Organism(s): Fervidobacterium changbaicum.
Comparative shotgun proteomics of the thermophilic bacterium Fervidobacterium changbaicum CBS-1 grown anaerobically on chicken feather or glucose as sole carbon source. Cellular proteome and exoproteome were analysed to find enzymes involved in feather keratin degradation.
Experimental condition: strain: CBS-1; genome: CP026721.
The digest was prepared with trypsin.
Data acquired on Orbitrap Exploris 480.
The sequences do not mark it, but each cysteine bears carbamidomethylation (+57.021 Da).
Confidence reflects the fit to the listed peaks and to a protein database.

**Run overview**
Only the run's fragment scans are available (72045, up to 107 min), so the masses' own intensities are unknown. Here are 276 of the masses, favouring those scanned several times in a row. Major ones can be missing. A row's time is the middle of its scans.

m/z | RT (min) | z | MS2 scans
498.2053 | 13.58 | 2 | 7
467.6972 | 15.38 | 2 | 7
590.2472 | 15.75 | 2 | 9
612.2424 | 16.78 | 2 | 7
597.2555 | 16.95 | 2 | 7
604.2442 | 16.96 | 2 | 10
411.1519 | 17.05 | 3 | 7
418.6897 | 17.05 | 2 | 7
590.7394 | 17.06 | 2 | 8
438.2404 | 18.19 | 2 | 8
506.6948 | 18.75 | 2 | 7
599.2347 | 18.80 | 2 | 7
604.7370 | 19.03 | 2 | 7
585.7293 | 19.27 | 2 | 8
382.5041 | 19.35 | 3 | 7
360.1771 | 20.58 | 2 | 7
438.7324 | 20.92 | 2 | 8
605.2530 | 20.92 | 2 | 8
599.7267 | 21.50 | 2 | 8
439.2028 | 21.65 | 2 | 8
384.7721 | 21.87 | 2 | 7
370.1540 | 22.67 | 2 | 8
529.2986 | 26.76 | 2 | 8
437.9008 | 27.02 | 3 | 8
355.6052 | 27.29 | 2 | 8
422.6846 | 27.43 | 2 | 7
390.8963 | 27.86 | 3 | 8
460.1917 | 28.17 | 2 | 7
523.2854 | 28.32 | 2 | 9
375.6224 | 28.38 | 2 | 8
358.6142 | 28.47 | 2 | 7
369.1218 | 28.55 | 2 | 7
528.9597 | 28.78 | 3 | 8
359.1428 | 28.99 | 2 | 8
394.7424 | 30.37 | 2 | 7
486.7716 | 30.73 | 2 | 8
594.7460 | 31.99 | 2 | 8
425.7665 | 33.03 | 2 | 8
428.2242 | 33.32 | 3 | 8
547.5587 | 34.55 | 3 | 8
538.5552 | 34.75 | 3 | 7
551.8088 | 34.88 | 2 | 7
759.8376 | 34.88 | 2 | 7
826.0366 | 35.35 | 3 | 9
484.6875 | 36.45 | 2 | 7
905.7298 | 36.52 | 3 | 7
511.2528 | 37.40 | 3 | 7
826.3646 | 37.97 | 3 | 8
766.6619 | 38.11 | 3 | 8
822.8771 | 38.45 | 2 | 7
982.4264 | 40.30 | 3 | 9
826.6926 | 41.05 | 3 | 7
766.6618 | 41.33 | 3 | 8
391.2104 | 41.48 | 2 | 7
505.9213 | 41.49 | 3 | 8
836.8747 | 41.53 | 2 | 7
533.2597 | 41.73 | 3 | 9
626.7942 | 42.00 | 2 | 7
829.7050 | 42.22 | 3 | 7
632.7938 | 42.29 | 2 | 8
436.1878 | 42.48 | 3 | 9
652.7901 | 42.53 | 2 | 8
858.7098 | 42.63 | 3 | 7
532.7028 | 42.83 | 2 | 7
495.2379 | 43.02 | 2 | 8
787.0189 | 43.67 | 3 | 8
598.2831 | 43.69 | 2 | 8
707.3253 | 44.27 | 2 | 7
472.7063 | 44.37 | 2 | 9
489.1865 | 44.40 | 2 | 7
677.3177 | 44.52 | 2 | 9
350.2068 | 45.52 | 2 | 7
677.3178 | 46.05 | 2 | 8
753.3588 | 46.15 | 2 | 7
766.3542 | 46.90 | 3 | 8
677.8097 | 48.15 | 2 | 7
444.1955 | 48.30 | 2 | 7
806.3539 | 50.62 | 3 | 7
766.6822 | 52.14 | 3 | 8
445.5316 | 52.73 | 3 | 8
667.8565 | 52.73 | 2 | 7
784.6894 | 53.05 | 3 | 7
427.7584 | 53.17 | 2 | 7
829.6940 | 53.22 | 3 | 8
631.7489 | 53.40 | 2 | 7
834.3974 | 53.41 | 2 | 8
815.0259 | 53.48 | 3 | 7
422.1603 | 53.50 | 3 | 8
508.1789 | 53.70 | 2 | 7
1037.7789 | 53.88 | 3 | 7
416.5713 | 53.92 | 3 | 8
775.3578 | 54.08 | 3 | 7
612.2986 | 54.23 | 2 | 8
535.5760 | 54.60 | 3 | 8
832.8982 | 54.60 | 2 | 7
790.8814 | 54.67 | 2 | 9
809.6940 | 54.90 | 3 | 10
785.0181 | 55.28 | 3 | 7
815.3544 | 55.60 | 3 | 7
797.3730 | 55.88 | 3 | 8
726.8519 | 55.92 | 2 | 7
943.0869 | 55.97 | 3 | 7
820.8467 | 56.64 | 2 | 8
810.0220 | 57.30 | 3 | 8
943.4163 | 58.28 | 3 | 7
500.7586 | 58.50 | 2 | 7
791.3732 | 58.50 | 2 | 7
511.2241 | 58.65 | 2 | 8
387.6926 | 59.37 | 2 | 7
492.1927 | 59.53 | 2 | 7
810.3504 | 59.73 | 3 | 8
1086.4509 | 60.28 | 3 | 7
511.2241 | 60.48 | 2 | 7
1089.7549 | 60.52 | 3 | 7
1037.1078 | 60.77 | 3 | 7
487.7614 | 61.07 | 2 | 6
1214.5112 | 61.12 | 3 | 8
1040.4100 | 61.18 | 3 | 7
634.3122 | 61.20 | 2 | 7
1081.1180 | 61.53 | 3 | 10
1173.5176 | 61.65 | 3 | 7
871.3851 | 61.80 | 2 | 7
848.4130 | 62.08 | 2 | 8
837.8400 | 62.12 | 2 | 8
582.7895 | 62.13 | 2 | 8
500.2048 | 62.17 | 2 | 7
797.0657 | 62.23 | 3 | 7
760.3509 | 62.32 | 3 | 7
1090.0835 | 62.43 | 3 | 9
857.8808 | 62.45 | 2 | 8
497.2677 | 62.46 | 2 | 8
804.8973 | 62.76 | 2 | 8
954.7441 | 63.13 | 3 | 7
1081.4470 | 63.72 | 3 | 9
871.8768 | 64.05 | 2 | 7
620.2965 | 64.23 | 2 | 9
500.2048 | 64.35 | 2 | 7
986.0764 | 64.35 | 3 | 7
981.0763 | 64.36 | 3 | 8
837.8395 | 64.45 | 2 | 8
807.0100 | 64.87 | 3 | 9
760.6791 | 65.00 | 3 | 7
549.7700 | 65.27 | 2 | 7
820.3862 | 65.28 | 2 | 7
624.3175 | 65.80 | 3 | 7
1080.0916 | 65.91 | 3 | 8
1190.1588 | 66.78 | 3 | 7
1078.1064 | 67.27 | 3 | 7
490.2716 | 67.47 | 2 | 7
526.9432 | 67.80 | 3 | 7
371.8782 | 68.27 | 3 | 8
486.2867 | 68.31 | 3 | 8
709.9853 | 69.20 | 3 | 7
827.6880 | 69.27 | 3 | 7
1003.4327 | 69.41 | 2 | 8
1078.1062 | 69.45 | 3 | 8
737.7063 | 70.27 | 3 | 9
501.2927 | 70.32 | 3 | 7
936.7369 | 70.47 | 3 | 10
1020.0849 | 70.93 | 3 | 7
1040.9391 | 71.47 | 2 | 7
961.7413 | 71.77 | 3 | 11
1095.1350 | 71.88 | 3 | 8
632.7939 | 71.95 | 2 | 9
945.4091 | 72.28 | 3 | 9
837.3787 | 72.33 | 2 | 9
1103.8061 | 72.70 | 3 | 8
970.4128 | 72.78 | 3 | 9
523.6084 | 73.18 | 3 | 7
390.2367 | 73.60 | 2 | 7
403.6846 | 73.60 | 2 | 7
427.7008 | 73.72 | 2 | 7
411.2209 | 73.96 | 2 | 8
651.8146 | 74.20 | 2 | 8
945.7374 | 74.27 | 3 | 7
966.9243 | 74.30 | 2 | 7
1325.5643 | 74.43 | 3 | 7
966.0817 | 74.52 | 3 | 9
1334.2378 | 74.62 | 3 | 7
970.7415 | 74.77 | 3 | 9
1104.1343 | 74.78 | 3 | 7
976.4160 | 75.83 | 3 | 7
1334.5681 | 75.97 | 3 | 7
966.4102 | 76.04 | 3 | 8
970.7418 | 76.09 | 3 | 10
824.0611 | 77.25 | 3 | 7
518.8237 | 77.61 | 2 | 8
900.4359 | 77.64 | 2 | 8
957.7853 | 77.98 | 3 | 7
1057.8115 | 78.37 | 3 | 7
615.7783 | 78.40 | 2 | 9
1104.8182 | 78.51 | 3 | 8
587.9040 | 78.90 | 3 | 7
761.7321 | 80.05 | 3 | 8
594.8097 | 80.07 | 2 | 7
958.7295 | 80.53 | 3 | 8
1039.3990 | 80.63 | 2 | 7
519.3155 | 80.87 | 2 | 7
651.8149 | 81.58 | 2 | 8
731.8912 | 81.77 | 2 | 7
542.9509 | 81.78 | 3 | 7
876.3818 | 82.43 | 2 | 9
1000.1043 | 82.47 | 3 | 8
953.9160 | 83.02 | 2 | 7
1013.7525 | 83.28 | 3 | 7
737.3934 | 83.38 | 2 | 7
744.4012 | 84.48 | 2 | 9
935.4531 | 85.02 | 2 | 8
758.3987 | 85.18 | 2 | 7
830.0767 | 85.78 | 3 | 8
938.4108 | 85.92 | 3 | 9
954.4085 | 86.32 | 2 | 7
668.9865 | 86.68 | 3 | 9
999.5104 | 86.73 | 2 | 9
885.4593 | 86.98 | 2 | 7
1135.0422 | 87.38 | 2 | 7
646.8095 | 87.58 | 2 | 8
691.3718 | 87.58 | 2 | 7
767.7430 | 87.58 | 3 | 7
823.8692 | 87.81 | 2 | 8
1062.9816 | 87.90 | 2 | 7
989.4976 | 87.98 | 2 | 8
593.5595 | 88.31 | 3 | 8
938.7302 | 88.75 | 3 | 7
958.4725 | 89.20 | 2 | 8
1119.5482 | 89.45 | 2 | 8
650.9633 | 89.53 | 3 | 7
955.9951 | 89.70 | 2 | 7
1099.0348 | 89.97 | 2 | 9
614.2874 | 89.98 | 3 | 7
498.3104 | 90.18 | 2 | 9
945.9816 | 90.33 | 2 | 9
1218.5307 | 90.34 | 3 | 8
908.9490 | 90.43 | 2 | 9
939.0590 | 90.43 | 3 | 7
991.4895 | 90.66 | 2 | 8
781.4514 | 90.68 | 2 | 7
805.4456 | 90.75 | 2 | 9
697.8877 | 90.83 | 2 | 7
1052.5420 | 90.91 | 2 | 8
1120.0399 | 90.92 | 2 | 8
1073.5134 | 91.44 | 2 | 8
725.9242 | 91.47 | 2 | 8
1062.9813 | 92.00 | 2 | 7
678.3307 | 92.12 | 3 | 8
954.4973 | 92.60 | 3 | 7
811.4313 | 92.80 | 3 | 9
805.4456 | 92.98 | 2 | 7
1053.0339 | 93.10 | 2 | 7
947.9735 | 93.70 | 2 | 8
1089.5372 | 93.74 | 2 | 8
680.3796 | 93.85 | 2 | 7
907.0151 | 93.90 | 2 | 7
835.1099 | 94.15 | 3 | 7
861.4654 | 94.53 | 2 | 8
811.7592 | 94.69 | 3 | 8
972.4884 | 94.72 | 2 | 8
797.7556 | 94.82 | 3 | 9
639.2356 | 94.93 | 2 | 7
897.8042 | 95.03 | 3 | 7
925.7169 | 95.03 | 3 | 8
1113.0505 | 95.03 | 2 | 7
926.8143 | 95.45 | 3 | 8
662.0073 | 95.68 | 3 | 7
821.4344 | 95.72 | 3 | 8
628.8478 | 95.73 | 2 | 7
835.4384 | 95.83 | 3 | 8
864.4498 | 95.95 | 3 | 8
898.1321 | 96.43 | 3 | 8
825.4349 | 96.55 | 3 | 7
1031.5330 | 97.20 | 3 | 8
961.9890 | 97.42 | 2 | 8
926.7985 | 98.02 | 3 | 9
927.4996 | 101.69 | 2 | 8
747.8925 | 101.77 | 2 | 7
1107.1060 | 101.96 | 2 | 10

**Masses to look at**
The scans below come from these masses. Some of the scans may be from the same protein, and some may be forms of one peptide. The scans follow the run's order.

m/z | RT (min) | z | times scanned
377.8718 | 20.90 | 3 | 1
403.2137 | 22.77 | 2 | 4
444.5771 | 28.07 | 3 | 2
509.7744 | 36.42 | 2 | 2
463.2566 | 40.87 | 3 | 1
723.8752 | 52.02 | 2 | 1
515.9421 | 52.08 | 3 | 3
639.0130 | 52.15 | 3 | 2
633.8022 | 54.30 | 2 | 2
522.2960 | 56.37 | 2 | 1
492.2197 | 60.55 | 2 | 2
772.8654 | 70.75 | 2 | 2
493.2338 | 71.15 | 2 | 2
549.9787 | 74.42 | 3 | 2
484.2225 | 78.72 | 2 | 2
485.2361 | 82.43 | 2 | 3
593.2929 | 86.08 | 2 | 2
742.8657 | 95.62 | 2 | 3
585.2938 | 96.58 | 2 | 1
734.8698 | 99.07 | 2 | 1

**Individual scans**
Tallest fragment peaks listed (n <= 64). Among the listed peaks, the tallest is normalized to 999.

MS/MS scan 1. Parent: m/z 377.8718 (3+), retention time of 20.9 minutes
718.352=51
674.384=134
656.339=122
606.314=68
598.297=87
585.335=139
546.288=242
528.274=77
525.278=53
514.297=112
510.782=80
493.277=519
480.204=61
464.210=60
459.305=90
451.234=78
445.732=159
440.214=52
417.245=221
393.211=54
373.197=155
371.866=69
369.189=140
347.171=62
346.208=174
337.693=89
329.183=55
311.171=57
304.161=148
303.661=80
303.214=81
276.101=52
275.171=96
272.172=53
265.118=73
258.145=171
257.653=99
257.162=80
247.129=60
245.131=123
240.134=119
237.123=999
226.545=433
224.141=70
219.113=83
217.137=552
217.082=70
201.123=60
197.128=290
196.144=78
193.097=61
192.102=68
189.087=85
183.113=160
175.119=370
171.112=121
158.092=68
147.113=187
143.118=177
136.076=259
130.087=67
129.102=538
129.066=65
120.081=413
Matches:
* QLSEKELER, 99%
From: Glutamate dehydrogenase (CBS1_04315, A0ABX5QRC7)
Assigned peaks:
mz,ion
175.119,y1
304.161,y2
417.245,y3
546.288,y4
674.384,y5
337.693,y5 2+
445.732,y7 2+
329.183,b3
158.092,y1-NH3
528.274,y4-H2O
393.211,y6-H2O 2+
224.141,b2-H2O
311.171,b3-H2O
440.214,b4-H2O
371.866,parent-H2O 3+

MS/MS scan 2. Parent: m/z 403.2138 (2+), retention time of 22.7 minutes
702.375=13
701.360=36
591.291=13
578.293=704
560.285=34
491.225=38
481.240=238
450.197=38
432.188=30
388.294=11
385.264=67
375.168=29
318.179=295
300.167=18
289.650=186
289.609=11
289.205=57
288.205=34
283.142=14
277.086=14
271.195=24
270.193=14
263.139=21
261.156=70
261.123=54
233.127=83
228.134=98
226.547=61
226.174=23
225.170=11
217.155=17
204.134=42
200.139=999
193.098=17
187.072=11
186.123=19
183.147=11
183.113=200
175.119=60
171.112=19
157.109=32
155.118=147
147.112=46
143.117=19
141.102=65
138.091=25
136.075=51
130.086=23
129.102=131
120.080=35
Matches:
* NLPYGGGK, 99%
From: Glutamate dehydrogenase (CBS1_04315, A0ABX5QRC7)
Assigned peaks:
mz,ion
147.112,y1
204.134,y2
261.156,y3
318.179,y4
481.240,y5
578.293,y6
289.650,y6 2+
228.134,b2
129.102,y1-H2O
130.086,y1-NH3
186.123,y2-H2O
300.167,y4-H2O
200.139,a2
233.127,int PY-CO
261.123,int PY
375.168,int PYGG
432.188,int PYGGG
136.075,Y immonium

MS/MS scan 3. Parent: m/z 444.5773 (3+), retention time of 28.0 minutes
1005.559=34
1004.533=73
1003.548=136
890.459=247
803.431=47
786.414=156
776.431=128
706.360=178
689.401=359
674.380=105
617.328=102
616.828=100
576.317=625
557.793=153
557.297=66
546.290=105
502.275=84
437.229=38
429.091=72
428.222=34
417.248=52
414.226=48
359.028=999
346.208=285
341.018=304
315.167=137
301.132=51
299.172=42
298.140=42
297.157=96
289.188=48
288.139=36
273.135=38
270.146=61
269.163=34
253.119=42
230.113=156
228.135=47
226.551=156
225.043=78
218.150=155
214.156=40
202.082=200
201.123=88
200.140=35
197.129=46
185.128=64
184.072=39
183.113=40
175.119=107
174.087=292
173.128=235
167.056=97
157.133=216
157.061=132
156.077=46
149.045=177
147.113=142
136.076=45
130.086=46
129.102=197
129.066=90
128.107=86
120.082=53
Compared with scan 1, this peptide measures about 200.12 Da heavier. The peaks in common include scan 1's y1, y3, y4 and y5.
Matches:
* VTQLSEKELER, 99%
From: Glutamate dehydrogenase (CBS1_04315, A0ABX5QRC7)
Assigned peaks:
mz,ion
175.119,y1
417.248,y3
546.290,y4
674.380,y5
803.431,y6
890.459,y7
1003.548,y8
502.275,y8 2+
616.828,y10 2+
201.123,b2
557.297,y9-H2O 2+
557.793,y9-NH3 2+
183.113,b2-H2O
173.128,a2
617.328,y10 2+ iso1

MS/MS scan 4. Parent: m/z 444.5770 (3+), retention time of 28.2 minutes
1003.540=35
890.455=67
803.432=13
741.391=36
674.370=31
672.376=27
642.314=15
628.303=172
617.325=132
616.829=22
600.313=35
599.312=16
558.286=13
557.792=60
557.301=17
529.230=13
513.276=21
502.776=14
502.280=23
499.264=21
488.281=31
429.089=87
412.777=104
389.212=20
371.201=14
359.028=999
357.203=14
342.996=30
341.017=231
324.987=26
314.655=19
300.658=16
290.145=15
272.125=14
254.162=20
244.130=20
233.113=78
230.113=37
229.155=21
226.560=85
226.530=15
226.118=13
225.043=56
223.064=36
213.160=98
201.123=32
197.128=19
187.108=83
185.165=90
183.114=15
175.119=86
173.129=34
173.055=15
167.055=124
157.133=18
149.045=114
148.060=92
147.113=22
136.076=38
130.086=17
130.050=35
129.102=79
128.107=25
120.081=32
Same precursor as scan 3 and at about the same time. Recurring here: that scan's b2, y1, y6, y7, y8, y8 2+ and y10 2+.
Matches:
* VTQLSEKELER, 90%
From: Glutamate dehydrogenase (CBS1_04315, A0ABX5QRC7)
Assigned peaks:
mz,ion
175.119,y1
803.432,y6
890.455,y7
1003.540,y8
502.280,y8 2+
616.829,y10 2+
201.123,b2
557.301,y9-H2O 2+
557.792,y9-NH3 2+
183.114,b2-H2O
173.129,a2

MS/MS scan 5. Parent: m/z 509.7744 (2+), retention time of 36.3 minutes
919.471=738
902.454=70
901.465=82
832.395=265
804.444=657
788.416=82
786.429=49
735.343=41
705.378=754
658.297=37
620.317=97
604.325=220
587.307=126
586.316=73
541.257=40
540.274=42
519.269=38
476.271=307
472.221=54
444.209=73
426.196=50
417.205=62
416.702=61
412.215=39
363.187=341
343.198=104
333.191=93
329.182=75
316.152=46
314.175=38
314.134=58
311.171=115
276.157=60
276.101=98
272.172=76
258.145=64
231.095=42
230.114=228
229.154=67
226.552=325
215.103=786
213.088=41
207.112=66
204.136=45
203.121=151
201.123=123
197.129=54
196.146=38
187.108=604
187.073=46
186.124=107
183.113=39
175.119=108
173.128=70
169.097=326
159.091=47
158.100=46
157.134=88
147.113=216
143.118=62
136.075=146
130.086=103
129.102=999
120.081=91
Matches:
* VDVTQLSEK, 99%
From: Glutamate dehydrogenase (CBS1_04315, A0ABX5QRC7)
Assigned peaks:
mz,ion
147.113,y1
276.157,y2
363.187,y3
476.271,y4
604.325,y5
705.378,y6
804.444,y7
919.471,y8
215.103,b2
314.175,b3
129.102,y1-H2O
130.086,y1-NH3
258.145,y2-H2O
586.316,y5-H2O
587.307,y5-NH3
786.429,y7-H2O
901.465,y8-H2O
902.454,y8-NH3
187.108,a2
173.128,int VT-CO
183.113,int VT-H2O
201.123,int VT
230.114,int TQ
311.171,int VTQ-H2O
316.152,int DVT
329.182,int VTQ
343.198,int TQL
444.209,int DVTQ

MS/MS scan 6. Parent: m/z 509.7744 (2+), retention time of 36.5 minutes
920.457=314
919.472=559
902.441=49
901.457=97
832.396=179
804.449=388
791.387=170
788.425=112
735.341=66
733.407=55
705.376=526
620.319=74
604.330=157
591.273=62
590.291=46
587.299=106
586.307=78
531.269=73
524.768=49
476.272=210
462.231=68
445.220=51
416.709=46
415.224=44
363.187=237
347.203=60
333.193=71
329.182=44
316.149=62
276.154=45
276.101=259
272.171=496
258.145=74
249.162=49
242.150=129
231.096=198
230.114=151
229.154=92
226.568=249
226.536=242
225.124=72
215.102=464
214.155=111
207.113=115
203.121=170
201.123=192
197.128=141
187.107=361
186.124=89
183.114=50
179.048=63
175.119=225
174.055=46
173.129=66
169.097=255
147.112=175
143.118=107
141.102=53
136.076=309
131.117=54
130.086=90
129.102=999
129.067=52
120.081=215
The same precursor as scan 5 and at about the same time. Recurring here: scan 5's y1, y2, y3, y4, y5, y6, y7 and y8.
Matches:
* VDVTQLSEK, 99%
From: Glutamate dehydrogenase (CBS1_04315, A0ABX5QRC7)
Assigned peaks:
mz,ion
147.112,y1
276.154,y2
363.187,y3
476.272,y4
604.330,y5
705.376,y6
804.449,y7
919.472,y8
215.102,b2
129.102,y1-H2O
130.086,y1-NH3
258.145,y2-H2O
587.299,y5-NH3
901.457,y8-H2O
902.441,y8-NH3
187.107,a2
316.149,int DVT
329.182,int VTQ

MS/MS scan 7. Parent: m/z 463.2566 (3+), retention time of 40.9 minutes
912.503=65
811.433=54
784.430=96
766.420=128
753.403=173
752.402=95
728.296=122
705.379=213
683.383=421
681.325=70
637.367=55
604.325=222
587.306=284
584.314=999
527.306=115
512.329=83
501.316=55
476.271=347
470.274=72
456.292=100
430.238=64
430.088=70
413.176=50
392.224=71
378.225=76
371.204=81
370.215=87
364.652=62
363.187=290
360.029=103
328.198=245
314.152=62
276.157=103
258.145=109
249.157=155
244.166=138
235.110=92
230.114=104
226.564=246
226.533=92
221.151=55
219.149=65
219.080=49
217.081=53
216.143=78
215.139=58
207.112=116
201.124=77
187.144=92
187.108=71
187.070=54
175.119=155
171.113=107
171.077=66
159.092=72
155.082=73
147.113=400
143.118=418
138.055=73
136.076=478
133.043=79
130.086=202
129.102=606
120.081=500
Compared with scan 5, the neutral mass is about 369.21 Da heavier. Recurring here: scan 5's y1, y2, y3, y4, y5 and y6. Moved by the same mass: scan 5's b2 to 584.314 (b6 here), b3 to 683.383 (b7 here).
Matches:
* GGVRVDVTQLSEK, 99%
From: Glutamate dehydrogenase (CBS1_04315, A0ABX5QRC7)
Assigned peaks:
mz,ion
147.113,y1
276.157,y2
363.187,y3
476.271,y4
604.325,y5
705.379,y6
370.215,b4
584.314,b6
683.383,b7
784.430,b8
129.102,y1-H2O
130.086,y1-NH3
258.145,y2-H2O
587.306,y5-NH3
766.420,b8-H2O
371.204,int RVD
470.274,int VRVD

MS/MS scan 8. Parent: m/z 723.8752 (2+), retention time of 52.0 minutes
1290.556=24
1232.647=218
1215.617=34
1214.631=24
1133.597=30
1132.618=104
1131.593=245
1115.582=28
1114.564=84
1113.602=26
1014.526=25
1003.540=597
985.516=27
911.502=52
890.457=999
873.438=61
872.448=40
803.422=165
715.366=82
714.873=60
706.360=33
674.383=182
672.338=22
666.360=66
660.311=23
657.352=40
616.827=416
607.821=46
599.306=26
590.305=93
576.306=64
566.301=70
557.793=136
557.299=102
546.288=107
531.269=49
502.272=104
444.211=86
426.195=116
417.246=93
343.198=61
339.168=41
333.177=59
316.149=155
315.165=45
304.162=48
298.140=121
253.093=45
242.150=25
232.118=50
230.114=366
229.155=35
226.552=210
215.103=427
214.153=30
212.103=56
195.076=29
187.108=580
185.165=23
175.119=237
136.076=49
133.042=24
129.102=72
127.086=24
Compared with scan 3, this peptide measures about 115.03 Da heavier. Recurring here: that scan's y3, y4, y5, y6, y7, y8, y8 2+ and y10 2+. Moved by the same mass: scan 3's b2 to 316.149 (b3 here).
Matches:
* DVTQLSEKELER, 99%
From: Glutamate dehydrogenase (CBS1_04315, A0ABX5QRC7)
Assigned peaks:
mz,ion
175.119,y1
304.162,y2
417.246,y3
546.288,y4
674.383,y5
803.422,y6
890.457,y7
1003.540,y8
502.272,y8 2+
1131.593,y9
566.301,y9 2+
1232.647,y10
616.827,y10 2+
666.360,y11 2+
215.103,b2
316.149,b3
444.211,b4
557.299,b5
657.352,y5-NH3
872.448,y7-H2O
873.438,y7-NH3
1114.564,y9-NH3
557.793,y9-NH3 2+
1214.631,y10-H2O
1215.617,y10-NH3
607.821,y10-H2O 2+
298.140,b3-H2O
426.195,b4-H2O
187.108,a2
714.873,parent-H2O 2+
715.366,parent-NH3 2+
212.103,int TQ-H2O
214.153,int QL-CO
230.114,int TQ
242.150,int QL
343.198,int TQL

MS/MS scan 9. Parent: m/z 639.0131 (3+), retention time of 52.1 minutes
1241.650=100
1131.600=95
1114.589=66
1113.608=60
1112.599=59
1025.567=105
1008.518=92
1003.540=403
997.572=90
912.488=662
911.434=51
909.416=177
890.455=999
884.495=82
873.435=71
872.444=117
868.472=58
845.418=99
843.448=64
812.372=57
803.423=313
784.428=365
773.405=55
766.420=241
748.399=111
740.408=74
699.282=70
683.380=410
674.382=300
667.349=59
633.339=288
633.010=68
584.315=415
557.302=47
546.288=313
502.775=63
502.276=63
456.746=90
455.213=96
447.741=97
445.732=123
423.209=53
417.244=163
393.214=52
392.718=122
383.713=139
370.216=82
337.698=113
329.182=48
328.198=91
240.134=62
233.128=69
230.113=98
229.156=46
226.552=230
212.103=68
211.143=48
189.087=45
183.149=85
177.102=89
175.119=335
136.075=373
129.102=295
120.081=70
Compared with scan 8, the neutral mass is about 468.28 Da heavier. Recurring here: that scan's y3, y4, y5, y6, y7, y8, y8 2+ and y9. Shifted by that mass: that scan's b2 to 683.380 (b7 here), b3 to 784.428 (b8 here), b4 to 912.488 (b9 here), b5 to 1025.567 (b10 here).
Matches:
* GGVRVDVTQLSEKELER, 99%
From: Glutamate dehydrogenase (CBS1_04315, A0ABX5QRC7)
Assigned peaks:
mz,ion
175.119,y1
417.244,y3
546.288,y4
674.382,y5
337.698,y5 2+
803.423,y6
890.455,y7
445.732,y7 2+
1003.540,y8
502.276,y8 2+
1131.600,y9
773.405,y13 2+
370.216,b4
584.315,b6
683.380,b7
784.428,b8
392.718,b8 2+
912.488,b9
456.746,b9 2+
1025.567,b10
1112.599,b11
1241.650,b12
329.182,y5-NH3 2+
393.214,y6-H2O 2+
872.444,y7-H2O
873.435,y7-NH3
557.302,y9-H2O 2+
177.102,b4-NH3 2+
766.420,b8-H2O
383.713,b8-H2O 2+
447.741,b9-H2O 2+
884.495,a9
997.572,a10
633.010,parent-H2O 3+
633.339,parent-NH3 3+
212.103,int TQ-H2O
230.113,int TQ
502.775,y8 2+ iso1
1113.608,b11 iso1

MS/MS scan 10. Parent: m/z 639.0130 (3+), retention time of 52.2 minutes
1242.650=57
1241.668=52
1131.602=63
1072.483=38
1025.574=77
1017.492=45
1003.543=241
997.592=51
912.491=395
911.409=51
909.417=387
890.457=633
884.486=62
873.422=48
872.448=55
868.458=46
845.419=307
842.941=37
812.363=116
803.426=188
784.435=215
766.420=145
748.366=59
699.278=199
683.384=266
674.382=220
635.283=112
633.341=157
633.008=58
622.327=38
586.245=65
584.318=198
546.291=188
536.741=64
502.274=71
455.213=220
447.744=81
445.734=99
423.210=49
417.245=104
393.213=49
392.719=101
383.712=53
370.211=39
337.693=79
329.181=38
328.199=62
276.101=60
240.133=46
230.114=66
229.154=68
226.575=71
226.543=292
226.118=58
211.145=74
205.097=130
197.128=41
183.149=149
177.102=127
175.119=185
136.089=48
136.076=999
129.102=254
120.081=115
Same precursor as scan 9 and at about the same time. Recurring here: that scan's y5, y5 2+, y6, y7, y7 2+, y8, y8 2+ and y9.
Matches:
* GGVRVDVTQLSEKELER, 99%
From: Glutamate dehydrogenase (CBS1_04315, A0ABX5QRC7)
Assigned peaks:
mz,ion
175.119,y1
417.245,y3
546.291,y4
674.382,y5
337.693,y5 2+
803.426,y6
890.457,y7
445.734,y7 2+
1003.543,y8
502.274,y8 2+
1131.602,y9
584.318,b6
683.384,b7
784.435,b8
392.719,b8 2+
912.491,b9
1025.574,b10
329.181,y5-NH3 2+
393.213,y6-H2O 2+
872.448,y7-H2O
842.941,y14-NH3 2+
177.102,b4-NH3 2+
766.420,b8-H2O
383.712,b8-H2O 2+
447.744,b9-H2O 2+
633.008,parent-H2O 3+
633.341,parent-NH3 3+
230.114,int TQ

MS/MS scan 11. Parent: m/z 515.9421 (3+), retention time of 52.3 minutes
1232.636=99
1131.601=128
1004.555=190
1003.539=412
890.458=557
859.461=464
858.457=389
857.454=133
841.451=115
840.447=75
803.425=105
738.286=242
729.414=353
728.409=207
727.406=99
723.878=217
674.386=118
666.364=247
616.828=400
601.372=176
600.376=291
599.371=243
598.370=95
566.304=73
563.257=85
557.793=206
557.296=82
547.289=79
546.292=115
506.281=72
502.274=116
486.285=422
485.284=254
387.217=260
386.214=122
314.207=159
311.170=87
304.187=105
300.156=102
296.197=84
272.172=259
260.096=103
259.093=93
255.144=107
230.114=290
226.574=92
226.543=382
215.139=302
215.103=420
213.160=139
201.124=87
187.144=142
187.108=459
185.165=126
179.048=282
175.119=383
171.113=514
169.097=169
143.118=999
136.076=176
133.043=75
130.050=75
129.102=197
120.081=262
Compared with scan 8, this peptide measures about 99.07 Da heavier. Shared peaks include scan 8's y6, y7, y8, y8 2+, y9, y9 2+, y10 2+ and y11 2+.
Matches:
* VDVTQLSEKELER, 99%
From: Glutamate dehydrogenase (CBS1_04315, A0ABX5QRC7)
Assigned peaks:
mz,ion
175.119,y1
546.292,y4
674.386,y5
803.425,y6
890.458,y7
1003.539,y8
502.274,y8 2+
1131.601,y9
566.304,y9 2+
616.828,y10 2+
666.364,y11 2+
723.878,y12 2+
215.103,b2
557.296,y9-H2O 2+
557.793,y9-NH3 2+
187.108,a2

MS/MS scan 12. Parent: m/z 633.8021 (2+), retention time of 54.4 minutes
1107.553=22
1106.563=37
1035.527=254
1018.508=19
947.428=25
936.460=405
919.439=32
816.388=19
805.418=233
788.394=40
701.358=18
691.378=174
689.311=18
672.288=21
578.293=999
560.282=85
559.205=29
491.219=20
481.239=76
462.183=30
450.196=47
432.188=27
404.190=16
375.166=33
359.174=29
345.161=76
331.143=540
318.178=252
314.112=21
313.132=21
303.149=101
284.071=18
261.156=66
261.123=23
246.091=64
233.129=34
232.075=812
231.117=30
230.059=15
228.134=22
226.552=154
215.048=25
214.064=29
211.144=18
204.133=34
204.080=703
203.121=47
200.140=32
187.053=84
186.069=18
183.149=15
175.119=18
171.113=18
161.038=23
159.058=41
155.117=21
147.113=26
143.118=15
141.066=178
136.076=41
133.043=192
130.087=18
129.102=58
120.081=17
Relative to scan 2, the neutral mass is about 461.18 Da heavier. Recurring here: that scan's y1, y2, y3, y4, y5 and y6. Moved by the same mass: scan 2's b2 to 689.311 (b6 here).
Matches:
* CAVMNLPYGGGK, 99%
From: Glutamate dehydrogenase (CBS1_04315, A0ABX5QRC7)
Assigned peaks:
mz,ion
147.113,y1
204.133,y2
261.156,y3
318.178,y4
481.239,y5
578.293,y6
691.378,y7
805.418,y8
936.460,y9
1035.527,y10
1106.563,y11
232.075,b2
331.143,b3
462.183,b4
689.311,b6
129.102,y1-H2O
130.087,y1-NH3
788.394,y8-NH3
919.439,y9-NH3
1018.508,y10-NH3
214.064,b2-H2O
313.132,b3-H2O
559.205,b5-NH3
672.288,b6-NH3
133.043,a1
204.080,a2
303.149,a3
143.118,int AV-CO
171.113,int AV
183.149,int LP-CO
200.140,int NL-CO
203.121,int VM-CO
211.144,int LP
228.134,int NL
231.117,int VM
233.129,int PY-CO
246.091,int MN
261.123,int PY
345.161,int VMN
359.174,int MNL
375.166,int PYGG
432.188,int PYGGG
136.076,Y immonium

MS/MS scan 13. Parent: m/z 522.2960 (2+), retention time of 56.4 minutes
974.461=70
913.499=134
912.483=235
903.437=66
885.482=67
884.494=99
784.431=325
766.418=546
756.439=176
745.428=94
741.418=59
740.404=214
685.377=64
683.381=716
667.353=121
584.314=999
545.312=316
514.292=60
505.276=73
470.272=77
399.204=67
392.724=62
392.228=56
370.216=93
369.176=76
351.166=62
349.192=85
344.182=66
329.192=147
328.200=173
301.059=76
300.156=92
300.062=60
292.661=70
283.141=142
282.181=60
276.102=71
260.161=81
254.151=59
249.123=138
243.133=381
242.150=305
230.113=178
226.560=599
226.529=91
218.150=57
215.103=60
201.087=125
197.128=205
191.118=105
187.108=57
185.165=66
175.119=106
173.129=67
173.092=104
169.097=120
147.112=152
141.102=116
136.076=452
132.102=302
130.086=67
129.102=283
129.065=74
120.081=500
Compared with scan 7, the neutral mass is about 344.17 Da lighter. The peaks in common include that scan's b4, b6, b7 and b8. Shifted by that mass: scan 7's y4 to 132.102 (y1 here), y5 to 260.161 (y2 here).
Matches:
* GGVRVDVTQL, 99%
From: Glutamate dehydrogenase (CBS1_04315, A0ABX5QRC7)
Assigned peaks:
mz,ion
132.102,y1
260.161,y2
370.216,b4
584.314,b6
292.661,b6 2+
683.381,b7
784.431,b8
392.724,b8 2+
912.483,b9
242.150,y2-H2O
243.133,y2-NH3
344.182,y3-NH3
766.418,b8-H2O
756.439,a8
884.494,a9
470.272,int VRVD

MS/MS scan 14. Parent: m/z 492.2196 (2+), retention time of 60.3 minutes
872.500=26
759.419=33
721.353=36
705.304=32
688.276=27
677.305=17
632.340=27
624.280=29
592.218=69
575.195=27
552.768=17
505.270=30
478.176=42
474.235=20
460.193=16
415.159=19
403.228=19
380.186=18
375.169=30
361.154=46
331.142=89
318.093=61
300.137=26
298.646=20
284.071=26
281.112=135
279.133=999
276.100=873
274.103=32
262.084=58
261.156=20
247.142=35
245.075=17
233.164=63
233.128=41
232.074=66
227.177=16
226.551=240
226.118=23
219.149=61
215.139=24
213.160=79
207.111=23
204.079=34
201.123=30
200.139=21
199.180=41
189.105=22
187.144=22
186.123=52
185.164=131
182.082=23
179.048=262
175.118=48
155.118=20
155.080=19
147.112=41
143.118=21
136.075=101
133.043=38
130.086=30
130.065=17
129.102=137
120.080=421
Matches:
* CAVM[Oxidation]NLPY, 99%
From: Glutamate dehydrogenase (CBS1_04315, A0ABX5QRC7)
Assigned peaks:
mz,ion
182.082,y1
279.133,y2
232.074,b2
331.142,b3
478.176,b4
592.218,b5
705.304,b6
575.195,b5-NH3
688.276,b6-NH3
133.043,a1
204.079,a2
677.305,a6
361.154,int VM[Oxidation]N
375.169,int M[Oxidation]NL
474.235,int VM[Oxidation]NL
136.075,Y immonium

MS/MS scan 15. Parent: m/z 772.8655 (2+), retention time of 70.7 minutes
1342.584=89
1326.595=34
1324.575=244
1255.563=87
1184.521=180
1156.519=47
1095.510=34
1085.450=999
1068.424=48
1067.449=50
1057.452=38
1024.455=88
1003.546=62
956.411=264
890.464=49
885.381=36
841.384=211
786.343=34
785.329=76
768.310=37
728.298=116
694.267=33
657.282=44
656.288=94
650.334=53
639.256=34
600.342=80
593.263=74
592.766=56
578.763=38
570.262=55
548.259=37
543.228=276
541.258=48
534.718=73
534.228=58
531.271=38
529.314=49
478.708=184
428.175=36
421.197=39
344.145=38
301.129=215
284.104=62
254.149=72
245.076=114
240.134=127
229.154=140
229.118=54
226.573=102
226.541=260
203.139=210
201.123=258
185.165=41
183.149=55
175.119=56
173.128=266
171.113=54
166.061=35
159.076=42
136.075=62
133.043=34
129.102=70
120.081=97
Matches:
* YHPDTNLDEVASLA, 99%
From: Glutamate dehydrogenase (CBS1_04315, A0ABX5QRC7)
Assigned peaks:
mz,ion
203.139,y2
301.129,b2
728.298,b6
841.384,b7
421.197,b7 2+
956.411,b8
478.708,b8 2+
1085.450,b9
543.228,b9 2+
1184.521,b10
592.766,b10 2+
1255.563,b11
1342.584,b12
1067.449,b9-H2O
1068.424,b9-NH3
534.228,b9-H2O 2+
534.718,b9-NH3 2+
1324.575,b12-H2O
1057.452,a9
1156.519,a10
159.076,int AS
171.113,int VA
173.128,int SL-CO
201.123,int SL
229.118,int LD
245.076,int DE
344.145,int DEV
428.175,int PDTN
541.258,int PDTNL
656.288,int PDTNLD
136.075,Y immonium
593.263,b10 2+ iso1

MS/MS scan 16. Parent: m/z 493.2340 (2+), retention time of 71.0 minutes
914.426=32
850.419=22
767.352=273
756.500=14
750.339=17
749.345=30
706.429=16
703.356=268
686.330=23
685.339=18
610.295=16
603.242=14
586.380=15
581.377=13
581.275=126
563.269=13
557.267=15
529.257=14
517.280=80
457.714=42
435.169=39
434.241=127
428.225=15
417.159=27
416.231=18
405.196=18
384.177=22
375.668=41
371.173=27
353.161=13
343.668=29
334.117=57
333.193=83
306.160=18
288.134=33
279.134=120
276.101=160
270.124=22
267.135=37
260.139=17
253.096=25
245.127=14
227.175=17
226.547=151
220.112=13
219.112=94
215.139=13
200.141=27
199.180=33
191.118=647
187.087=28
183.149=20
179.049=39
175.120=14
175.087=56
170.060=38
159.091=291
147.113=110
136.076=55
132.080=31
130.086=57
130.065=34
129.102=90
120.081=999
Matches:
* AFWM[Oxidation]TWK, 99%
From: Glutamate dehydrogenase (CBS1_04315, A0ABX5QRC7)
Assigned peaks:
mz,ion
147.113,y1
333.193,y2
434.241,y3
581.275,y4
767.352,y5
384.177,y5 2+
914.426,y6
457.714,y6 2+
219.112,b2
405.196,b3
129.102,y1-H2O
130.086,y1-NH3
416.231,y3-H2O
517.280,y4-CH4SO
563.269,y4-H2O
703.356,y5-CH4SO
749.345,y5-H2O
750.339,y5-NH3
375.668,y5-NH3 2+
191.118,a2
260.139,int TW-CO
270.124,int TW-H2O
288.134,int TW
417.159,int WM[Oxidation]T-H2O
435.169,int WM[Oxidation]T
120.081,F immonium
159.091,W immonium

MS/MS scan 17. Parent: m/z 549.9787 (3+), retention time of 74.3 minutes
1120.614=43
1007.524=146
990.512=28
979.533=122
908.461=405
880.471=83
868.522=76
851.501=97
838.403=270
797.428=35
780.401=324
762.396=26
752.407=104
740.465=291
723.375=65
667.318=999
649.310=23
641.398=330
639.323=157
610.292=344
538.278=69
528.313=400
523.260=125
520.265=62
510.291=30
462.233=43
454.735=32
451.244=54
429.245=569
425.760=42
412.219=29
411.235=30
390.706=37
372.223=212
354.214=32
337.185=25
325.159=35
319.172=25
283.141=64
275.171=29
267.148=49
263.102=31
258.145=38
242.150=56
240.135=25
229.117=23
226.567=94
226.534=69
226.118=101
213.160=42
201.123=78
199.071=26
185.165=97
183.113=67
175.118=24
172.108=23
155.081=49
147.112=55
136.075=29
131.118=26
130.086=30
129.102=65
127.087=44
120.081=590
Matches:
* RFFSEIQVLVGPQK, 99%
From: Glutamate dehydrogenase (CBS1_04315, A0ABX5QRC7)
Assigned peaks:
mz,ion
147.112,y1
275.171,y2
372.223,y3
429.245,y4
528.313,y5
641.398,y6
740.465,y7
868.522,y8
451.244,b3
538.278,b4
667.318,b5
780.401,b6
390.706,b6 2+
908.461,b7
454.735,b7 2+
1007.524,b8
1120.614,b9
129.102,y1-H2O
130.086,y1-NH3
258.145,y2-NH3
354.214,y3-H2O
411.235,y4-H2O
412.219,y4-NH3
851.501,y8-NH3
520.265,b4-H2O
649.310,b5-H2O
325.159,b5-H2O 2+
762.396,b6-H2O
639.323,a5
752.407,a6
880.471,a7
979.533,a8
127.087,int GP-CO
155.081,int GP
185.165,int VL-CO
213.160,int VL
226.118,int PQ
242.150,int IQ
283.141,int GPQ
120.081,F immonium

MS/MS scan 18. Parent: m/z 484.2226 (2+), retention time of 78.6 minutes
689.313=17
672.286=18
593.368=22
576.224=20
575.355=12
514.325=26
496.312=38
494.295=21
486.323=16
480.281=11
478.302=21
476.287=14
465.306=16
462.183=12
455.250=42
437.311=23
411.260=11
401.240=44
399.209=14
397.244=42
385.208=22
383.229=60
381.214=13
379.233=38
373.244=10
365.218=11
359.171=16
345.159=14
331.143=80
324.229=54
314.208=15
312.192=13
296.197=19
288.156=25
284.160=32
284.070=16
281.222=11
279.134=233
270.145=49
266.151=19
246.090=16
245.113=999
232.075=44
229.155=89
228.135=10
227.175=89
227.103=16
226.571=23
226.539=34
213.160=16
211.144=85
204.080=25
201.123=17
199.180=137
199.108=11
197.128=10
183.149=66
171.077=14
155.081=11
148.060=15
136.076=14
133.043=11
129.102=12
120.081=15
Compared with scan 14, this peptide measures about 15.99 Da lighter. The peaks in common include scan 14's b2, b3 and y2. Shifted by that mass: that scan's b4 to 462.183, b5 to 576.224, b6 to 689.313.
Matches:
* CAVMNLPY, 95%
From: Glutamate dehydrogenase (CBS1_04315, A0ABX5QRC7)
Assigned peaks:
mz,ion
279.134,y2
232.075,b2
331.143,b3
462.183,b4
576.224,b5
689.313,b6
672.286,b6-NH3
133.043,a1
204.080,a2
136.076,Y immonium

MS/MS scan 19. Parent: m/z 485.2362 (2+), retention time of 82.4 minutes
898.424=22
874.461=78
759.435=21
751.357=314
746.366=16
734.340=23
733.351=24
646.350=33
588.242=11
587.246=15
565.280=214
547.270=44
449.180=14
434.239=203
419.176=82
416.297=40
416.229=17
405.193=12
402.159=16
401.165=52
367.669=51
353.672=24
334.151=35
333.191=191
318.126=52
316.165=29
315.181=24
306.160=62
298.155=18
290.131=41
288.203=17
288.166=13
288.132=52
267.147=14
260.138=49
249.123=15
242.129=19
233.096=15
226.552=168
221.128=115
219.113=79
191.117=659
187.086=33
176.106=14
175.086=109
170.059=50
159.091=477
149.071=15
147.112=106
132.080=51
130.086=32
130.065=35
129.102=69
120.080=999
Relative to scan 16, the neutral mass is about 16.00 Da lighter. Shared peaks include scan 16's b2, b3, y1, y2 and y3. Shifted by that mass: that scan's y4 to 565.280, y5 to 751.357, y6 to 898.424.
Matches:
* AFWMTWK, 99%
From: Glutamate dehydrogenase (CBS1_04315, A0ABX5QRC7)
Assigned peaks:
mz,ion
147.112,y1
333.191,y2
434.239,y3
565.280,y4
751.357,y5
898.424,y6
219.113,b2
405.193,b3
129.102,y1-H2O
130.086,y1-NH3
315.181,y2-H2O
316.165,y2-NH3
416.229,y3-H2O
547.270,y4-H2O
733.351,y5-H2O
367.669,y5-NH3 2+
191.117,a2
233.096,int MT
260.138,int TW-CO
288.132,int TW
290.131,int WM-CO
318.126,int WM
401.165,int WMT-H2O
419.176,int WMT
120.080,F immonium
159.091,W immonium

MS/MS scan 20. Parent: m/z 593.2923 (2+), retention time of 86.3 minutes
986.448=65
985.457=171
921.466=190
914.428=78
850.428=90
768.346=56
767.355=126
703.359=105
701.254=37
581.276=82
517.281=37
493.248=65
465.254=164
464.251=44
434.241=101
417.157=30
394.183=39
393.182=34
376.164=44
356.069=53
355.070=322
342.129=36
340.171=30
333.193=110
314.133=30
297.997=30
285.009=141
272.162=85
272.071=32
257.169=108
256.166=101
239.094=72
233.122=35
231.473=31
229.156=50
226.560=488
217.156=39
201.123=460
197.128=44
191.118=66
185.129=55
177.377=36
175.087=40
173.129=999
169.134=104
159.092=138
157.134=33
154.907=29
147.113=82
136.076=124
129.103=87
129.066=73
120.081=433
Relative to scan 16, this peptide measures about 200.12 Da heavier. Recurring here: scan 16's y1, y2, y3, y4, y5 and y6.
Matches:
* SLAFWM[Oxidation]TWK, 99%
From: Glutamate dehydrogenase (CBS1_04315, A0ABX5QRC7)
Assigned peaks:
mz,ion
147.113,y1
333.193,y2
434.241,y3
581.276,y4
767.355,y5
914.428,y6
985.457,y7
201.123,b2
272.162,b3
129.103,y1-H2O
517.281,y4-CH4SO
703.359,y5-CH4SO
850.428,y6-CH4SO
921.466,y7-CH4SO
173.129,a2
157.134,int LA-CO
185.129,int LA
120.081,F immonium
159.092,W immonium

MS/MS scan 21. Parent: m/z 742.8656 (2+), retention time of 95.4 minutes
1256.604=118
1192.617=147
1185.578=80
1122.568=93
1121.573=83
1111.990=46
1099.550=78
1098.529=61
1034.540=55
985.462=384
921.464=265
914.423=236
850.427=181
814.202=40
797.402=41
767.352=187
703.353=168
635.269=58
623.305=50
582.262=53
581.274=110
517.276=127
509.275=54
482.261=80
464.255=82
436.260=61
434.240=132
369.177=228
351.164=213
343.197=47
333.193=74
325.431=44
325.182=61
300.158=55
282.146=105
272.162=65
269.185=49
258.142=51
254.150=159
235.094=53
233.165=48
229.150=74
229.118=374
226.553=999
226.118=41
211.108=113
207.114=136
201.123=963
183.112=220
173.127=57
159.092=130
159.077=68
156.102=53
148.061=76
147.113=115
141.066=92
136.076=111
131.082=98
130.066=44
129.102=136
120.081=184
Compared with scan 20, this peptide measures about 299.15 Da heavier. Recurring here: that scan's y1, y2, y3, y4, y5, y6 and y7.
Matches:
* EVASLAFWM[Oxidation]TWK, 99%
From: Glutamate dehydrogenase (CBS1_04315, A0ABX5QRC7)
Assigned peaks:
mz,ion
147.113,y1
333.193,y2
434.240,y3
581.274,y4
767.352,y5
914.423,y6
985.462,y7
1185.578,y9
1256.604,y10
229.118,b2
300.158,b3
129.102,y1-H2O
517.276,y4-CH4SO
703.353,y5-CH4SO
850.427,y6-CH4SO
921.464,y7-CH4SO
1034.540,y8-CH4SO
1121.573,y9-CH4SO
1192.617,y10-CH4SO
211.108,b2-H2O
282.146,b3-H2O
369.177,b4-H2O
482.261,b5-H2O
201.123,a2
272.162,a3
131.082,int AS-CO
141.066,int AS-H2O
159.077,int AS
343.197,int ASLA
120.081,F immonium
159.092,W immonium
1122.568,y9-CH4SO iso1

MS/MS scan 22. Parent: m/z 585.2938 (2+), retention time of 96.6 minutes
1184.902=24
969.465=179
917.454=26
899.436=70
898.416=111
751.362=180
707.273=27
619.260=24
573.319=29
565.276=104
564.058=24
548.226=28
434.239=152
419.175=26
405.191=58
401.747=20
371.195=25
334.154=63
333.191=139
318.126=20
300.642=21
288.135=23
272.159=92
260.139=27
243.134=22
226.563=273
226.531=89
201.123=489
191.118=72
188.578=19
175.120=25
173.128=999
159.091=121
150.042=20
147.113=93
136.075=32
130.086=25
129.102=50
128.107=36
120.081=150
Relative to scan 20, the neutral mass is about 16.00 Da lighter. Shared peaks include scan 20's b2, b3, y1, y2 and y3. Moved by the same mass: scan 20's y4 to 565.276, y5 to 751.362, y6 to 898.416, y7 to 969.465.
Matches:
* SLAFWMTWK, 99%
From: Glutamate dehydrogenase (CBS1_04315, A0ABX5QRC7)
Assigned peaks:
mz,ion
147.113,y1
333.191,y2
434.239,y3
565.276,y4
751.362,y5
898.416,y6
969.465,y7
201.123,b2
272.159,b3
129.102,y1-H2O
130.086,y1-NH3
173.128,a2
260.139,int TW-CO
288.135,int TW
318.126,int WM
334.154,int FW
405.191,int AFW
419.175,int WMT
120.081,F immonium
159.091,W immonium

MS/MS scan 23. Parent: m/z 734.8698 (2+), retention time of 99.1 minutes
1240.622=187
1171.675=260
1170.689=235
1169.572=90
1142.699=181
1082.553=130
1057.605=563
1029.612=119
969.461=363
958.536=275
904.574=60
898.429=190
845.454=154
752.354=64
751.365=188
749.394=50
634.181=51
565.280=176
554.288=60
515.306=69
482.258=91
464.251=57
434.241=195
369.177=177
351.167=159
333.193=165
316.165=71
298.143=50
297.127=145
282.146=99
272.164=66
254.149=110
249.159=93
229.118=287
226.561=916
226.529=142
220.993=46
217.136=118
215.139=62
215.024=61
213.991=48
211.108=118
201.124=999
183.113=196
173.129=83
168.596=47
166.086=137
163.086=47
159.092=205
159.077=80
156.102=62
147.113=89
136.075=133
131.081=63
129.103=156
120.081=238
Relative to scan 21, the neutral mass is about 15.99 Da lighter. Shared peaks include that scan's b2, y1, y2 and y3. Moved by the same mass: that scan's y4 to 565.280, y5 to 751.365, y6 to 898.429, y7 to 969.461, y9 to 1169.572.
Matches:
* EVASLAFWMTWK, 99%
From: Glutamate dehydrogenase (CBS1_04315, A0ABX5QRC7)
Assigned peaks:
mz,ion
147.113,y1
333.193,y2
434.241,y3
565.280,y4
751.365,y5
898.429,y6
969.461,y7
1082.553,y8
1169.572,y9
1240.622,y10
229.118,b2
129.103,y1-H2O
316.165,y2-NH3
211.108,b2-H2O
282.146,b3-H2O
369.177,b4-H2O
482.258,b5-H2O
201.124,a2
272.164,a3
131.081,int AS-CO
159.077,int AS
120.081,F immonium
159.092,W immonium

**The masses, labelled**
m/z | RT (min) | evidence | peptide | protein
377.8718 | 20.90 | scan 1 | QLSEKELER | Glutamate dehydrogenase (A0ABX5QRC7)
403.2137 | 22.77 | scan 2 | NLPYGGGK | Glutamate dehydrogenase (A0ABX5QRC7)
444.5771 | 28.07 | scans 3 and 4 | VTQLSEKELER | Glutamate dehydrogenase (A0ABX5QRC7)
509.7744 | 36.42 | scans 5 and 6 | VDVTQLSEK | Glutamate dehydrogenase (A0ABX5QRC7)
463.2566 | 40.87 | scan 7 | GGVRVDVTQLSEK | Glutamate dehydrogenase (A0ABX5QRC7)
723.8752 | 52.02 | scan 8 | DVTQLSEKELER | Glutamate dehydrogenase (A0ABX5QRC7)
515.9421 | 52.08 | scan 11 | VDVTQLSEKELER | Glutamate dehydrogenase (A0ABX5QRC7)
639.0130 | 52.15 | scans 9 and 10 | GGVRVDVTQLSEKELER | Glutamate dehydrogenase (A0ABX5QRC7)
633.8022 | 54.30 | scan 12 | CAVMNLPYGGGK | Glutamate dehydrogenase (A0ABX5QRC7)
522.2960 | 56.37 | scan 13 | GGVRVDVTQL | Glutamate dehydrogenase (A0ABX5QRC7)
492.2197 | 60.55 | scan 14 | CAVM[Oxidation]NLPY | Glutamate dehydrogenase (A0ABX5QRC7)
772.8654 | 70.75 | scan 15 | YHPDTNLDEVASLA | Glutamate dehydrogenase (A0ABX5QRC7)
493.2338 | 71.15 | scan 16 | AFWM[Oxidation]TWK | Glutamate dehydrogenase (A0ABX5QRC7)
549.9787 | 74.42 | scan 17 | RFFSEIQVLVGPQK | Glutamate dehydrogenase (A0ABX5QRC7)
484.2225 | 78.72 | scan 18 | CAVMNLPY | Glutamate dehydrogenase (A0ABX5QRC7)
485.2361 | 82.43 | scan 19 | AFWMTWK | Glutamate dehydrogenase (A0ABX5QRC7)
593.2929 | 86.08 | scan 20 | SLAFWM[Oxidation]TWK | Glutamate dehydrogenase (A0ABX5QRC7)
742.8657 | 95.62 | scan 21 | EVASLAFWM[Oxidation]TWK | Glutamate dehydrogenase (A0ABX5QRC7)
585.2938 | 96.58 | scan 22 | SLAFWMTWK | Glutamate dehydrogenase (A0ABX5QRC7)
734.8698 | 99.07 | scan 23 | EVASLAFWMTWK | Glutamate dehydrogenase (A0ABX5QRC7)

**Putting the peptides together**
- Scans 1, 2, 3, 4, 5, 6, 7, 8, 9, 10, 11, 12, 13, 14, 15, 16, 17, 18, 19, 20, 21, 22 and 23: 16 peptides of Glutamate dehydrogenase (CBS1_04315, A0ABX5QRC7). These scans cover residues 83-131 and 135-148 of its 427 residues.